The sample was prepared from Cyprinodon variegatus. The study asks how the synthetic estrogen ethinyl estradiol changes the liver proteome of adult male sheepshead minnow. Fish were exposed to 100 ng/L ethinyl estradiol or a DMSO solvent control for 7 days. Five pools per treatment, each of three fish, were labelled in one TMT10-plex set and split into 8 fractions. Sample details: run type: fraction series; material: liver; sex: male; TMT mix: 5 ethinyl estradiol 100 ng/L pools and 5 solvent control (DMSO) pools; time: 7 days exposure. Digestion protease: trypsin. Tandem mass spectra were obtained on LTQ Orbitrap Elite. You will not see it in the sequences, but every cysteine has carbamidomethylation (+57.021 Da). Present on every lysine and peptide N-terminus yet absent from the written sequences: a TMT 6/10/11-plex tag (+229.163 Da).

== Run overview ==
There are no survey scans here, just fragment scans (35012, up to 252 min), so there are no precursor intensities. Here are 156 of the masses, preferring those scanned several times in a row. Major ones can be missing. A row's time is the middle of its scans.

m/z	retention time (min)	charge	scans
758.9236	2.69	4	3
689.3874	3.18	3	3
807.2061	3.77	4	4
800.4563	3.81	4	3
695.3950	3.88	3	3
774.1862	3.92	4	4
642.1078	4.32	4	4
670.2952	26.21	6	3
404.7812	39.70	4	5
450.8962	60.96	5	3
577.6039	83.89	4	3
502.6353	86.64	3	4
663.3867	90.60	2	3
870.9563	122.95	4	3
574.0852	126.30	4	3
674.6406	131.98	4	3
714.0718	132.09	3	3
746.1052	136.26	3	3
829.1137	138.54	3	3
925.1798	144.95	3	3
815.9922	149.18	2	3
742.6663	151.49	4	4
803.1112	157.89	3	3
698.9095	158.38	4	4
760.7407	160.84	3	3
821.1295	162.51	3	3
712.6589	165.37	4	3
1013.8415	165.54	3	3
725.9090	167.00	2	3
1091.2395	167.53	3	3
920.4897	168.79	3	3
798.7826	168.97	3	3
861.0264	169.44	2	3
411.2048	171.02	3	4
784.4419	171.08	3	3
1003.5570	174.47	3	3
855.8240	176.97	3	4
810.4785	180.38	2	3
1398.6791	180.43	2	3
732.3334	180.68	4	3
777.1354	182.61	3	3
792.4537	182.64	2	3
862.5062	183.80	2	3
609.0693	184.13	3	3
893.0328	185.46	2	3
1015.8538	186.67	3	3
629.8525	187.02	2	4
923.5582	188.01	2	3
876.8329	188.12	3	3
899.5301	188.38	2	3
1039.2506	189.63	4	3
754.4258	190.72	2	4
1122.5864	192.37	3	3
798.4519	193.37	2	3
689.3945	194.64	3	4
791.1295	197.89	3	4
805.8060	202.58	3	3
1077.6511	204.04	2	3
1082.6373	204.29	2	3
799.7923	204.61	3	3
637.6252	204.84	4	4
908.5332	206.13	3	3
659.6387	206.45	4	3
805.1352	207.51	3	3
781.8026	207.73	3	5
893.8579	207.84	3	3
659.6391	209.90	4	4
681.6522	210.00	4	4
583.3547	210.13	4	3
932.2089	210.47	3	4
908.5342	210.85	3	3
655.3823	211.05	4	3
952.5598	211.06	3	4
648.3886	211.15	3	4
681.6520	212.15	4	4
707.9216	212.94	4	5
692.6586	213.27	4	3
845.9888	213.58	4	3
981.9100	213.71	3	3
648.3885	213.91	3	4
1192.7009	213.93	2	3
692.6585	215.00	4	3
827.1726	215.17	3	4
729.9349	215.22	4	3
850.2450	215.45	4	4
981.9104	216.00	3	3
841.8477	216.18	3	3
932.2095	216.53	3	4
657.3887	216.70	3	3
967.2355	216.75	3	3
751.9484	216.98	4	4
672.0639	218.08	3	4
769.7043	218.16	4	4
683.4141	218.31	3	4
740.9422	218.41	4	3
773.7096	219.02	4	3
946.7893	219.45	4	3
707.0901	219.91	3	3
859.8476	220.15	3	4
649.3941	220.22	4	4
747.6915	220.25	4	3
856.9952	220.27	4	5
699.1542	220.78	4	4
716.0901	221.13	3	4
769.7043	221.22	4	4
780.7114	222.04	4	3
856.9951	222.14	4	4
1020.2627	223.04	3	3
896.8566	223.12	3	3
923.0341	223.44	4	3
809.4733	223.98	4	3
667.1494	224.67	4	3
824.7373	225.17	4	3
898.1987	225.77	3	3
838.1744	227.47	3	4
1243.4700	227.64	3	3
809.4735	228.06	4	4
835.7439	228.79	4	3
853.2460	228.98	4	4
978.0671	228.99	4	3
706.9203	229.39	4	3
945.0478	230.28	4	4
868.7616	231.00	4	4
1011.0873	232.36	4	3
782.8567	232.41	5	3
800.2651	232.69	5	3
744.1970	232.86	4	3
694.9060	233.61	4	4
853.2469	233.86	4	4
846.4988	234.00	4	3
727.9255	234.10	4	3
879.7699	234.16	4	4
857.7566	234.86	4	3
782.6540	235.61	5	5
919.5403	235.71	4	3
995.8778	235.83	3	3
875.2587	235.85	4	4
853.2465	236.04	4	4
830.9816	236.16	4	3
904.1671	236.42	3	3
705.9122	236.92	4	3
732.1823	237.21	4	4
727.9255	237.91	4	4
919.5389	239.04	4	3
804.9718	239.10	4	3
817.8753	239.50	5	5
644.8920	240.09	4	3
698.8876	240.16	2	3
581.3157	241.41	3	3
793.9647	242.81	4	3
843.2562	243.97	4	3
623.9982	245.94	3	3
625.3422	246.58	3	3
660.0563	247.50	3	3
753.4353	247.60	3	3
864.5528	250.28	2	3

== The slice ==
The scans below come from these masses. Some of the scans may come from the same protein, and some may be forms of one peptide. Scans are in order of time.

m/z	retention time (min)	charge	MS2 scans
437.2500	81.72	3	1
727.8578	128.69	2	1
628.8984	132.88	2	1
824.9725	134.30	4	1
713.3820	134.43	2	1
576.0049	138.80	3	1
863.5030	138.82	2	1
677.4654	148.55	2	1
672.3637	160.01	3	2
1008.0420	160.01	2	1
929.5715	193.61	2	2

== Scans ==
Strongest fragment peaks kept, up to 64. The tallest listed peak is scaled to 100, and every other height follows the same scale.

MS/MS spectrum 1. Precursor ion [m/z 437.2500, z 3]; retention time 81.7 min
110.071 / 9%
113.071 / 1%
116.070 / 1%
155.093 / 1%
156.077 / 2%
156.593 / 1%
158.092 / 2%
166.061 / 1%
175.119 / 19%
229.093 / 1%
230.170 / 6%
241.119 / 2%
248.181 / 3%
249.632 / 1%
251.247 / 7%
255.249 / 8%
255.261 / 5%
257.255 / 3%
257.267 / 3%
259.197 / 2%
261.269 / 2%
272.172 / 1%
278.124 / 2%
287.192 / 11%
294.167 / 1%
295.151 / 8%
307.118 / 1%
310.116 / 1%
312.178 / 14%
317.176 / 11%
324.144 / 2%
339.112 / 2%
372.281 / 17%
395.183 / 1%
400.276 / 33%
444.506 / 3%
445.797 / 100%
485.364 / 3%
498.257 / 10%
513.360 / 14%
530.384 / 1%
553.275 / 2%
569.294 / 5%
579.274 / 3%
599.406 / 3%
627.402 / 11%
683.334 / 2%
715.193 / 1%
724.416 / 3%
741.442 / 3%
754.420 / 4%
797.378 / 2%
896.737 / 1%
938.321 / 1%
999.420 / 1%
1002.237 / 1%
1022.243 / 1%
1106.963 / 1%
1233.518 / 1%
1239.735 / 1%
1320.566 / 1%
Peptide: GLLNNAWHR
Conf.: 99%
Source protein: Sulfite oxidase (A0A3Q2DM92)
Annotation:
m/z 175.119: y1
m/z 312.178: y2
m/z 156.593: y2^2
m/z 498.257: y3
m/z 249.632: y3^2
m/z 569.294: y4
m/z 683.334: y5
m/z 797.378: y6
m/z 287.192: b1
m/z 400.276: b2
m/z 513.360: b3
m/z 627.402: b4
m/z 741.442: b5
m/z 158.092: y1-NH3
m/z 294.167: y2-H2O
m/z 295.151: y2-NH3
m/z 241.119: y3-NH3^2
m/z 724.416: b5-NH3
m/z 259.197: a1
m/z 372.281: a2
m/z 485.364: a3
m/z 599.406: a4
m/z 229.093: internal NN
m/z 324.144: internal WH
m/z 395.183: internal AWH
m/z 110.071: imm H
m/z 230.170: intact tag

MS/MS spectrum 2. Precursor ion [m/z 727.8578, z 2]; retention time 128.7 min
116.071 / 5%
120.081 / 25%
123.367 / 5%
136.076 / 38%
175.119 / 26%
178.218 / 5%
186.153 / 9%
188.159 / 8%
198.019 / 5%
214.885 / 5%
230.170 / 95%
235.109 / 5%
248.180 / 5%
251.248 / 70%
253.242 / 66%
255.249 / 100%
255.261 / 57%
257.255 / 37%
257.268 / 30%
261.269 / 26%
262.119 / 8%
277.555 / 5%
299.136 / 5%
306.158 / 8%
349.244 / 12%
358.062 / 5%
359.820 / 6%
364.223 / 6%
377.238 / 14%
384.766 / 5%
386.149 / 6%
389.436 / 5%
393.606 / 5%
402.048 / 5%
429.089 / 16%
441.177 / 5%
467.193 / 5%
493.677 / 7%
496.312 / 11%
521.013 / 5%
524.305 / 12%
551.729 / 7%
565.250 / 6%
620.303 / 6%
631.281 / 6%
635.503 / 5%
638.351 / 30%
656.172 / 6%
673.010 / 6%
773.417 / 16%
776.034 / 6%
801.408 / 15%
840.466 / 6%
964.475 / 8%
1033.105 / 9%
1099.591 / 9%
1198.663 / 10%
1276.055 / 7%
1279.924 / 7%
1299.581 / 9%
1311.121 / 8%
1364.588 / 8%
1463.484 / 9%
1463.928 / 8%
Peptide: FFNYYANMR
Conf.: 99%
Source protein: NADH dehydrogenase [ubiquinone] 1 alpha subcomplex subunit 9, mitochondrial (A0A3Q2CG46)
Annotation:
m/z 175.119: y1
m/z 306.158: y2
m/z 377.238: b1
m/z 524.305: b2
m/z 638.351: b3
m/z 801.408: b4
m/z 964.475: b5
m/z 349.244: a1
m/z 496.312: a2
m/z 773.417: a4
m/z 441.177: internal NYY
m/z 120.081: imm F
m/z 136.076: imm Y
m/z 230.170: intact tag

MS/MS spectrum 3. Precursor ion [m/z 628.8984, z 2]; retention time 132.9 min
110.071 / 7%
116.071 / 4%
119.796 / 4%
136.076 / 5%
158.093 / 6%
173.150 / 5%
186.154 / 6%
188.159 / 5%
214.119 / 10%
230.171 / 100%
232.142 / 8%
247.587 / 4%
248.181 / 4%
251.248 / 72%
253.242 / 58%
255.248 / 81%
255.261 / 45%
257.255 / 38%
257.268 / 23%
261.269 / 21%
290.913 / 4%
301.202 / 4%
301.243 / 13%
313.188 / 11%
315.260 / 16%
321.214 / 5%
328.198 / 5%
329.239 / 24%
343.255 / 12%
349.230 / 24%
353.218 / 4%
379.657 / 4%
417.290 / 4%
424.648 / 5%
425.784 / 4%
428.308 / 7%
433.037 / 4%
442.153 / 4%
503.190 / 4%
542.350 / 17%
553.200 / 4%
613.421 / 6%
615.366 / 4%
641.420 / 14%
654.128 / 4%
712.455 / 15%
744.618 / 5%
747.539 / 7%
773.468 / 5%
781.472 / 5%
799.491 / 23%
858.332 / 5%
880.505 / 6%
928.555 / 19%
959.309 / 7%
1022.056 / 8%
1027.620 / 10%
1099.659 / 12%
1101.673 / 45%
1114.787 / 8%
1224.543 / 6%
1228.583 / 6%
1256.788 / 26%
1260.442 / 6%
Peptide: VVNVASILGR
Conf.: 99%
Source protein: Retinol dehydrogenase 1 (A0A3Q2G9C4)
Annotation:
m/z 232.142: y2
m/z 928.555: y9
m/z 329.239: b1
m/z 428.308: b2
m/z 542.350: b3
m/z 641.420: b4
m/z 712.455: b5
m/z 799.491: b6
m/z 158.093: y1-NH3
m/z 328.198: y3-NH3
m/z 781.472: b6-H2O
m/z 301.243: a1
m/z 613.421: a4
m/z 1256.788: prec
m/z 230.171: intact tag

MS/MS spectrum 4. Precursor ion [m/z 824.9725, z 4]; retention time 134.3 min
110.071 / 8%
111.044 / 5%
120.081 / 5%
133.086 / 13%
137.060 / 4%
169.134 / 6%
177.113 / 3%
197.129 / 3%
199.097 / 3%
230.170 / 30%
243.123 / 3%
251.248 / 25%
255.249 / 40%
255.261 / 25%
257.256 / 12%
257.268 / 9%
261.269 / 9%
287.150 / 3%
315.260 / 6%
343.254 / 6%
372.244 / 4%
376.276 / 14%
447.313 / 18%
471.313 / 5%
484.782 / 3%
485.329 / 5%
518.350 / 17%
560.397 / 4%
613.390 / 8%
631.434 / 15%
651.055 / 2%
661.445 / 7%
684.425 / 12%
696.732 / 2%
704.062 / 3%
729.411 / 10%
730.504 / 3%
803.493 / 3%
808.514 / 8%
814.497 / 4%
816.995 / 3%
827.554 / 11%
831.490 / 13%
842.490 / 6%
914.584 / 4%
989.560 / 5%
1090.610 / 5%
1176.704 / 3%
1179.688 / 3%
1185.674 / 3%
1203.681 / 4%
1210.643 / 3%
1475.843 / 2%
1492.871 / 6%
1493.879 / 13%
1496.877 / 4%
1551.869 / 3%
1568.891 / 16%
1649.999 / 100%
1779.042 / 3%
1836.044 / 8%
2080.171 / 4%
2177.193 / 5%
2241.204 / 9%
Peptide: AALQAFHGEGKPIGLCCISPVLAAK picked at isotope +1
Conf.: 99%
Source protein: Zgc:162944 (A0A3Q2GQL0)
Annotation:
m/z 376.276: y1
m/z 447.313: y2
m/z 518.350: y3
m/z 631.434: y4
m/z 730.504: y5
m/z 827.554: y6
m/z 914.584: y7
m/z 372.244: b2
m/z 485.329: b3
m/z 613.390: b4
m/z 684.425: b5
m/z 831.490: b6
m/z 484.782: b7^2
m/z 1568.891: b11
m/z 1779.042: b13
m/z 1836.044: b14
m/z 1551.869: b11-NH3
m/z 803.493: a6
m/z 110.071: imm H
m/z 120.081: imm F
m/z 230.170: intact tag

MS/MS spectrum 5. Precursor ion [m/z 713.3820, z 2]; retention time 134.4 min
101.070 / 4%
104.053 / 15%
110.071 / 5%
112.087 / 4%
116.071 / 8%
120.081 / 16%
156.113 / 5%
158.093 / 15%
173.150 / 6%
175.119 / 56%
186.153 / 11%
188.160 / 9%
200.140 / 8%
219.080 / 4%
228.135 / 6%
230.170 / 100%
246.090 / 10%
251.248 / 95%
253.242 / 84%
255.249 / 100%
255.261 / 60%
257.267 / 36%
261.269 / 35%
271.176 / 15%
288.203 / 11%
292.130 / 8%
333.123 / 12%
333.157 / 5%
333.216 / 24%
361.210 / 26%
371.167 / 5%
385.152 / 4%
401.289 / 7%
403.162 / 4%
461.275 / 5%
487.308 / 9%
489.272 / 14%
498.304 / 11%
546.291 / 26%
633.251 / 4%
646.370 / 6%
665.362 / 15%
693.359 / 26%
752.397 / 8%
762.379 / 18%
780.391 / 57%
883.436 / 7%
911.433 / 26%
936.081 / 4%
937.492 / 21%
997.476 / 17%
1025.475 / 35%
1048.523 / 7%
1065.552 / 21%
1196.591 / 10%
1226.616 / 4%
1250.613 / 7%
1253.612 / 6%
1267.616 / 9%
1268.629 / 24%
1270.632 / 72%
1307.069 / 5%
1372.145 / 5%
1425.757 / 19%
Peptide: MQGFSMNILR
Conf.: 99%
Source protein: Retinol dehydrogenase 1 (A0A3Q2G9C4)
Annotation:
m/z 175.119: y1
m/z 288.203: y2
m/z 401.289: y3
m/z 646.370: y5
m/z 937.492: y8
m/z 1065.552: y9
m/z 361.210: b1
m/z 489.272: b2
m/z 546.291: b3
m/z 693.359: b4
m/z 780.391: b5
m/z 911.433: b6
m/z 1025.475: b7
m/z 158.093: y1-NH3
m/z 271.176: y2-NH3
m/z 498.304: y4-NH3
m/z 1048.523: y9-NH3
m/z 762.379: b5-H2O
m/z 333.216: a1
m/z 461.275: a2
m/z 665.362: a4
m/z 752.397: a5
m/z 883.436: a6
m/z 997.476: a7
m/z 1425.757: prec
m/z 292.130: internal GFS
m/z 333.123: internal SMN
m/z 333.157: internal QGF
m/z 101.070: imm Q
m/z 104.053: imm M
m/z 112.087: imm R-NH3
m/z 120.081: imm F
m/z 230.170: intact tag

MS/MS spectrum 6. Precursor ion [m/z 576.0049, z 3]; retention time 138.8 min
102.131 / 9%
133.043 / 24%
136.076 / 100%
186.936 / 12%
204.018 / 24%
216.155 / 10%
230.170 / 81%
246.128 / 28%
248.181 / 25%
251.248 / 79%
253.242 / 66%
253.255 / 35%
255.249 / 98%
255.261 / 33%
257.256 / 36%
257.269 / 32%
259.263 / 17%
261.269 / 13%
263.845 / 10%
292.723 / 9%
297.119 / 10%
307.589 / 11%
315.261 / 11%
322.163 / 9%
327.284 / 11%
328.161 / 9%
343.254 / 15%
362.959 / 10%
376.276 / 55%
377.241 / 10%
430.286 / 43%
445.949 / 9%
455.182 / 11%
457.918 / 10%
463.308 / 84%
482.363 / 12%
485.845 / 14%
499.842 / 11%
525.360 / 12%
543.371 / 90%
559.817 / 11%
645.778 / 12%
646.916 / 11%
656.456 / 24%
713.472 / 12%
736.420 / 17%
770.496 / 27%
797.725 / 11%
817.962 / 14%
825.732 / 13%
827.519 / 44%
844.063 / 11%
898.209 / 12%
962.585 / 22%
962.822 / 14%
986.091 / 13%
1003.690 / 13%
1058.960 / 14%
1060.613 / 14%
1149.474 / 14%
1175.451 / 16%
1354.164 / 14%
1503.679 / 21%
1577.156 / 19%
Peptide: LSLIGGGYCLSK
Conf.: 99%
Source protein: Retinol dehydrogenase 1 (A0A3Q2G9C4)
Annotation:
m/z 376.276: y1
m/z 463.308: y2
m/z 736.420: y4
m/z 343.254: b1
m/z 430.286: b2
m/z 543.371: b3
m/z 656.456: b4
m/z 713.472: b5
m/z 770.496: b6
m/z 827.519: b7
m/z 525.360: b3-H2O
m/z 315.261: a1
m/z 133.043: imm C(cam)
m/z 136.076: imm Y
m/z 230.170: intact tag

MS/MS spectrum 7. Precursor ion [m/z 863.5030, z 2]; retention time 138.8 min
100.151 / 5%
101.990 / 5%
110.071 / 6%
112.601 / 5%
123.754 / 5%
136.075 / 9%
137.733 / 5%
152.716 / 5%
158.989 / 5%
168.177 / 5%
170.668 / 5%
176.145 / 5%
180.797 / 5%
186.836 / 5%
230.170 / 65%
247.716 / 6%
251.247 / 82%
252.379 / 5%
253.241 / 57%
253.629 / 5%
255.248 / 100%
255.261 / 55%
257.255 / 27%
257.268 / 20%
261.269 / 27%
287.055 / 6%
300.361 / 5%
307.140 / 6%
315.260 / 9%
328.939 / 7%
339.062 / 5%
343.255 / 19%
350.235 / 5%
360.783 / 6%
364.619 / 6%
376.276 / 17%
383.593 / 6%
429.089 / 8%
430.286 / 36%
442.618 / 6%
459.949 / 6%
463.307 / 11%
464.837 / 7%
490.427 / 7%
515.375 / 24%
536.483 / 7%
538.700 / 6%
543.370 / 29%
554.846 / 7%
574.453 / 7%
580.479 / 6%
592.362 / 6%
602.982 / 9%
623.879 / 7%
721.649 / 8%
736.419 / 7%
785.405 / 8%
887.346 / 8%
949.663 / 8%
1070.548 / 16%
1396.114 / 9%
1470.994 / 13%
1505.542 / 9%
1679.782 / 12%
Same neutral mass as scan 6, in a different charge state and at about the same time. The peaks in common include scan 6's b1, b2, b3, y1, y2 and y4.
Peptide: LSLIGGGYCLSK
Conf.: 99%
Source protein: Retinol dehydrogenase 1 (A0A3Q2G9C4)
Annotation:
m/z 376.276: y1
m/z 463.307: y2
m/z 736.419: y4
m/z 1070.548: y8
m/z 343.255: b1
m/z 430.286: b2
m/z 543.370: b3
m/z 315.260: a1
m/z 515.375: a3
m/z 136.075: imm Y
m/z 230.170: intact tag

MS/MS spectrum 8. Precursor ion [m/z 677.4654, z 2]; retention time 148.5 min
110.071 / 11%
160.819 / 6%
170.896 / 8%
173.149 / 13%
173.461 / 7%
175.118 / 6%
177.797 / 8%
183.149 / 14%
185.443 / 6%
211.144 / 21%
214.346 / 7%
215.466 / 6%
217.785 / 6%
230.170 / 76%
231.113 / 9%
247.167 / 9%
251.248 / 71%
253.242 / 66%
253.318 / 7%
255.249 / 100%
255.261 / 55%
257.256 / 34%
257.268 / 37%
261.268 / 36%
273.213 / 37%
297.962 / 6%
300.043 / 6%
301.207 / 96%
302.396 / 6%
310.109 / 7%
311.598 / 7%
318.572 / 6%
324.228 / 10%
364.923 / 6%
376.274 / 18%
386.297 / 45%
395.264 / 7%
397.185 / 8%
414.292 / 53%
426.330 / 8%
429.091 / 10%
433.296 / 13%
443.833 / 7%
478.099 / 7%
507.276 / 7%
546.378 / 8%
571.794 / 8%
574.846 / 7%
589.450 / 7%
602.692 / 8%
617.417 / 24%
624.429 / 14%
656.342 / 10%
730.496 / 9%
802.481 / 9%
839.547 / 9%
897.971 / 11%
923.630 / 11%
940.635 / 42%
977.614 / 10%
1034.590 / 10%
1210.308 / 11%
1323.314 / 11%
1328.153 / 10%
Peptide: AIPLLALGK
Conf.: 99%
Source protein: NADH dehydrogenase [ubiquinone] 1 alpha subcomplex subunit 9, mitochondrial (A0A3Q2CG46)
Annotation:
m/z 376.274: y1
m/z 433.296: y2
m/z 546.378: y3
m/z 617.417: y4
m/z 730.496: y5
m/z 940.635: y7
m/z 301.207: b1
m/z 414.292: b2
m/z 624.429: b4
m/z 273.213: a1
m/z 386.297: a2
m/z 324.228: internal IPL
m/z 395.264: internal PLLA
m/z 230.170: intact tag

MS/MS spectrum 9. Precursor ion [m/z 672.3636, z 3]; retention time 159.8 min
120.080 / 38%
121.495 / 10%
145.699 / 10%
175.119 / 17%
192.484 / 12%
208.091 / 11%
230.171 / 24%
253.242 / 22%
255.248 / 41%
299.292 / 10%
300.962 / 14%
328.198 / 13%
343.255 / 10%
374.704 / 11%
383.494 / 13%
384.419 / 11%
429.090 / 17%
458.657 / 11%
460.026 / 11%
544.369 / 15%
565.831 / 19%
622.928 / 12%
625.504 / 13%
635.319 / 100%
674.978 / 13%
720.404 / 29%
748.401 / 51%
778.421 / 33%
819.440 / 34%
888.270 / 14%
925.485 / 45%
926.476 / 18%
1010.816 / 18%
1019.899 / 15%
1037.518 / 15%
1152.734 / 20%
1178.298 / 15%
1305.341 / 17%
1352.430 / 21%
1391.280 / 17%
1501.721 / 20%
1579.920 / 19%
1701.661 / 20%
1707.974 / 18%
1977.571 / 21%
Peptide: SSSSGIAATVFGATGFLGR
Conf.: 90%
Source protein: NADH dehydrogenase [ubiquinone] 1 alpha subcomplex subunit 9, mitochondrial (A0A3Q2CG46)
Annotation:
m/z 175.119: y1
m/z 778.421: y8
m/z 925.485: y9
m/z 635.319: b5
m/z 748.401: b6
m/z 819.440: b7
m/z 328.198: y3-NH3
m/z 720.404: a6
m/z 120.080: imm F
m/z 230.171: intact tag

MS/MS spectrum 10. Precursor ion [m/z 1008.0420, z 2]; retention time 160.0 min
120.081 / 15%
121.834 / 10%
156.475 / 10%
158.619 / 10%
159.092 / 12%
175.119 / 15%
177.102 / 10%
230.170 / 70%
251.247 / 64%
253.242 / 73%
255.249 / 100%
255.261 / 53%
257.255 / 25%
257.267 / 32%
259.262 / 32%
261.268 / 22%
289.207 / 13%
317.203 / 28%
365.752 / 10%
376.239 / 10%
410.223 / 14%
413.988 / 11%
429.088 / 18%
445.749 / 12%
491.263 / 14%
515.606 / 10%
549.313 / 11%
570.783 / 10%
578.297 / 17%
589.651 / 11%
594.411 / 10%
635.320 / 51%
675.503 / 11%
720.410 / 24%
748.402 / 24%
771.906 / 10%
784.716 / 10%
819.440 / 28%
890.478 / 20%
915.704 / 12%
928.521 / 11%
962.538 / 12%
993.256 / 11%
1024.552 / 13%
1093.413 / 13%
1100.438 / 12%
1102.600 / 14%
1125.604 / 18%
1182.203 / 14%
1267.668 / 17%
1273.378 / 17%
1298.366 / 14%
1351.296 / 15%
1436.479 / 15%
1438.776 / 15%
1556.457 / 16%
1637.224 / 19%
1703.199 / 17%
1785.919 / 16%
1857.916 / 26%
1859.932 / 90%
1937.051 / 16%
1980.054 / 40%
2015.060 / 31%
The same neutral mass as scan 9, in a different charge state and at about the same time. Recurring here: scan 9's b5, b6, b7 and y1.
Peptide: SSSSGIAATVFGATGFLGR
Conf.: 99%
Source protein: NADH dehydrogenase [ubiquinone] 1 alpha subcomplex subunit 9, mitochondrial (A0A3Q2CG46)
Annotation:
m/z 175.119: y1
m/z 549.313: y5
m/z 1024.552: y10
m/z 1125.604: y11
m/z 1267.668: y13
m/z 317.203: b1
m/z 491.263: b3
m/z 578.297: b4
m/z 635.320: b5
m/z 748.402: b6
m/z 819.440: b7
m/z 890.478: b8
m/z 289.207: a1
m/z 376.239: a2
m/z 720.410: a6
m/z 120.081: imm F
m/z 230.170: intact tag

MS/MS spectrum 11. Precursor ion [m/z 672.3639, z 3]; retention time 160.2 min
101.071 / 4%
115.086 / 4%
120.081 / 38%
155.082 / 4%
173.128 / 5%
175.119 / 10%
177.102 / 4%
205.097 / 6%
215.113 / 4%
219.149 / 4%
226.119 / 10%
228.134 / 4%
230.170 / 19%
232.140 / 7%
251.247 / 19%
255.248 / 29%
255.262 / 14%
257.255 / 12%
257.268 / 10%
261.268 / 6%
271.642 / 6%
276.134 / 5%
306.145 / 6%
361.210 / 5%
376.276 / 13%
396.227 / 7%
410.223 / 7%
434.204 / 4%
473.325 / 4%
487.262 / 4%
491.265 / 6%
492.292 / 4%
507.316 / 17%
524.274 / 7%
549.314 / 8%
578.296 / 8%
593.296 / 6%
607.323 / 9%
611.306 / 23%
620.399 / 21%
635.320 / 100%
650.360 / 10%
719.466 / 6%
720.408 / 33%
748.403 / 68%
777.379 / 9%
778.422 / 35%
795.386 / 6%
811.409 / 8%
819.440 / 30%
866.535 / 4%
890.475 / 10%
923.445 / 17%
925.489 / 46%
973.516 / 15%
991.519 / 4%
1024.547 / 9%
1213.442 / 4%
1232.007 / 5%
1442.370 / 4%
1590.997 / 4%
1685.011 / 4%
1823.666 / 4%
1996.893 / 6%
Same neutral mass as scan 10, at another charge and at about the same time. Recurring here: that scan's b4, b5, b6, b7, b8, y1, y5 and y10.
Peptide: SSSSGIAATVFGATGFLGR
Conf.: 99%
Source protein: NADH dehydrogenase [ubiquinone] 1 alpha subcomplex subunit 9, mitochondrial (A0A3Q2CG46)
Annotation:
m/z 175.119: y1
m/z 232.140: y2
m/z 492.292: y4
m/z 549.314: y5
m/z 650.360: y6
m/z 778.422: y8
m/z 925.489: y9
m/z 1024.547: y10
m/z 491.265: b3
m/z 578.296: b4
m/z 635.320: b5
m/z 748.403: b6
m/z 819.440: b7
m/z 890.475: b8
m/z 991.519: b9
m/z 215.113: y2-NH3
m/z 973.516: b9-H2O
m/z 607.323: a5
m/z 720.408: a6
m/z 177.102: internal FG-CO
m/z 205.097: internal FG
m/z 276.134: internal FGA
m/z 306.145: internal TGF
m/z 120.081: imm F
m/z 230.170: intact tag

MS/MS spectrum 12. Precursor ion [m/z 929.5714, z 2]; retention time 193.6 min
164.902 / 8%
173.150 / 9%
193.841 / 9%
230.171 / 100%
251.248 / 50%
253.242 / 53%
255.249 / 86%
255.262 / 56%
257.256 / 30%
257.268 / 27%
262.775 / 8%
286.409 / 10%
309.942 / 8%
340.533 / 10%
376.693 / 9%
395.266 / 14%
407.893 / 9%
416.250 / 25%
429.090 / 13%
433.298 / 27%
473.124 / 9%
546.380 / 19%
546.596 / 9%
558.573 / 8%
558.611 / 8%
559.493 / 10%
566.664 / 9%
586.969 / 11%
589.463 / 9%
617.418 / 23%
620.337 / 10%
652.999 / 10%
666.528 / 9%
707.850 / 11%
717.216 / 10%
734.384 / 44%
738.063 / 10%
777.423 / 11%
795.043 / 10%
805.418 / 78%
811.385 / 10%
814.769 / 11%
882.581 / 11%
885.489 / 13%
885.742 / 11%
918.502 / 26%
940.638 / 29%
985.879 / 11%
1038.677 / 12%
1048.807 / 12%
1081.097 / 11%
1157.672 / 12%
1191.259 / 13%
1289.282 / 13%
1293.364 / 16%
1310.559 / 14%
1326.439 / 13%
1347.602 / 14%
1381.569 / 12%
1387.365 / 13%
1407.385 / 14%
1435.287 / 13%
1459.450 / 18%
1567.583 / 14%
Relative to scan 8, the neutral mass is about 504.21 Da heavier. Shared peaks include that scan's y2, y3, y4 and y7. Shifted by that mass: that scan's b1 to 805.418 (b5 here), b2 to 918.502 (b6 here).
Peptide: WFGNAIPLLALGK
Conf.: 99%
Source protein: NADH dehydrogenase [ubiquinone] 1 alpha subcomplex subunit 9, mitochondrial (A0A3Q2CG46)
Annotation:
m/z 433.298: y2
m/z 546.380: y3
m/z 617.418: y4
m/z 940.638: y7
m/z 416.250: b1
m/z 620.337: b3
m/z 734.384: b4
m/z 805.418: b5
m/z 918.502: b6
m/z 777.423: a5
m/z 395.266: internal AIPL
m/z 230.171: intact tag

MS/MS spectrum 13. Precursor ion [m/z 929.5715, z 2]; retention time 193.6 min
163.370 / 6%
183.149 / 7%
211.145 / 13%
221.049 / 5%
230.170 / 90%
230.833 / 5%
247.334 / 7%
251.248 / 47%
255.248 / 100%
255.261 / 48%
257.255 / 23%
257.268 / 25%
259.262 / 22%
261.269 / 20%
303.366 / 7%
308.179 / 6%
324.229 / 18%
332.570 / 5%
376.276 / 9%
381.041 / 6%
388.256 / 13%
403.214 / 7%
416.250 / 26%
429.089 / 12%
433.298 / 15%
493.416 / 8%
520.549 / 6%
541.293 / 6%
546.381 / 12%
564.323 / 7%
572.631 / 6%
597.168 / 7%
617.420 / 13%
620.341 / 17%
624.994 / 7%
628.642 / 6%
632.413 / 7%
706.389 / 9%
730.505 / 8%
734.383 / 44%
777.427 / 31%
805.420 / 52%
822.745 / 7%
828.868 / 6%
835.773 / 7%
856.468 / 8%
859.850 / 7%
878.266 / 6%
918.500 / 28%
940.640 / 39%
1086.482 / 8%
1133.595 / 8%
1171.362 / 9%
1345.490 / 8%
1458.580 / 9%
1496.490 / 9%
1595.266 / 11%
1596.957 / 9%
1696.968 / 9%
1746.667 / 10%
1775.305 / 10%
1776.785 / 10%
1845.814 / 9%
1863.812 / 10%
Same precursor as scan 12 and at about the same time. Recurring here: scan 12's b3, b4, b5, b6, y2, y3, y4 and y7.
Peptide: WFGNAIPLLALGK
Conf.: 99%
Source protein: NADH dehydrogenase [ubiquinone] 1 alpha subcomplex subunit 9, mitochondrial (A0A3Q2CG46)
Annotation:
m/z 376.276: y1
m/z 433.298: y2
m/z 546.381: y3
m/z 617.420: y4
m/z 730.505: y5
m/z 940.640: y7
m/z 416.250: b1
m/z 620.341: b3
m/z 734.383: b4
m/z 805.420: b5
m/z 918.500: b6
m/z 388.256: a1
m/z 706.389: a4
m/z 777.427: a5
m/z 324.229: internal IPL
m/z 230.170: intact tag

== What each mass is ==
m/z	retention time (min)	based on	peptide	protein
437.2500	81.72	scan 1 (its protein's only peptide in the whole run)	GLLNNAWHR	Sulfite oxidase (A0A3Q2DM92) (rests on one peptide)
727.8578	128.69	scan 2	FFNYYANMR	NADH dehydrogenase [ubiquinone] 1 alpha subcomplex subunit 9, mitochondrial (A0A3Q2CG46)
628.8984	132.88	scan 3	VVNVASILGR	Retinol dehydrogenase 1 (A0A3Q2G9C4)
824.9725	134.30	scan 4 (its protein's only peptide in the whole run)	AALQAFHGEGKPIGLCCISPVLAAK picked at isotope +1	Zgc:162944 (A0A3Q2GQL0) (rests on one peptide)
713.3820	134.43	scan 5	MQGFSMNILR	Retinol dehydrogenase 1 (A0A3Q2G9C4)
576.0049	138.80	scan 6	LSLIGGGYCLSK	Retinol dehydrogenase 1 (A0A3Q2G9C4)
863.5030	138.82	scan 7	LSLIGGGYCLSK	Retinol dehydrogenase 1 (A0A3Q2G9C4)
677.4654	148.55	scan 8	AIPLLALGK	NADH dehydrogenase [ubiquinone] 1 alpha subcomplex subunit 9, mitochondrial (A0A3Q2CG46)
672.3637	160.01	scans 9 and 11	SSSSGIAATVFGATGFLGR	NADH dehydrogenase [ubiquinone] 1 alpha subcomplex subunit 9, mitochondrial (A0A3Q2CG46)
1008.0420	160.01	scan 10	SSSSGIAATVFGATGFLGR	NADH dehydrogenase [ubiquinone] 1 alpha subcomplex subunit 9, mitochondrial (A0A3Q2CG46)
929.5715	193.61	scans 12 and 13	WFGNAIPLLALGK	NADH dehydrogenase [ubiquinone] 1 alpha subcomplex subunit 9, mitochondrial (A0A3Q2CG46)

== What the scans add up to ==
- Scans 2, 8, 9, 10, 11, 12 and 13: 4 peptides of NADH dehydrogenase [ubiquinone] 1 alpha subcomplex subunit 9, mitochondrial (A0A3Q2CG46). These scans cover residues 51-69 and 215-236 of its 380 residues.
- Scans 3, 5, 6 and 7: 3 peptides of Retinol dehydrogenase 1 (A0A3Q2G9C4). These scans cover residues 168-189 and 258-267 of its 329 residues.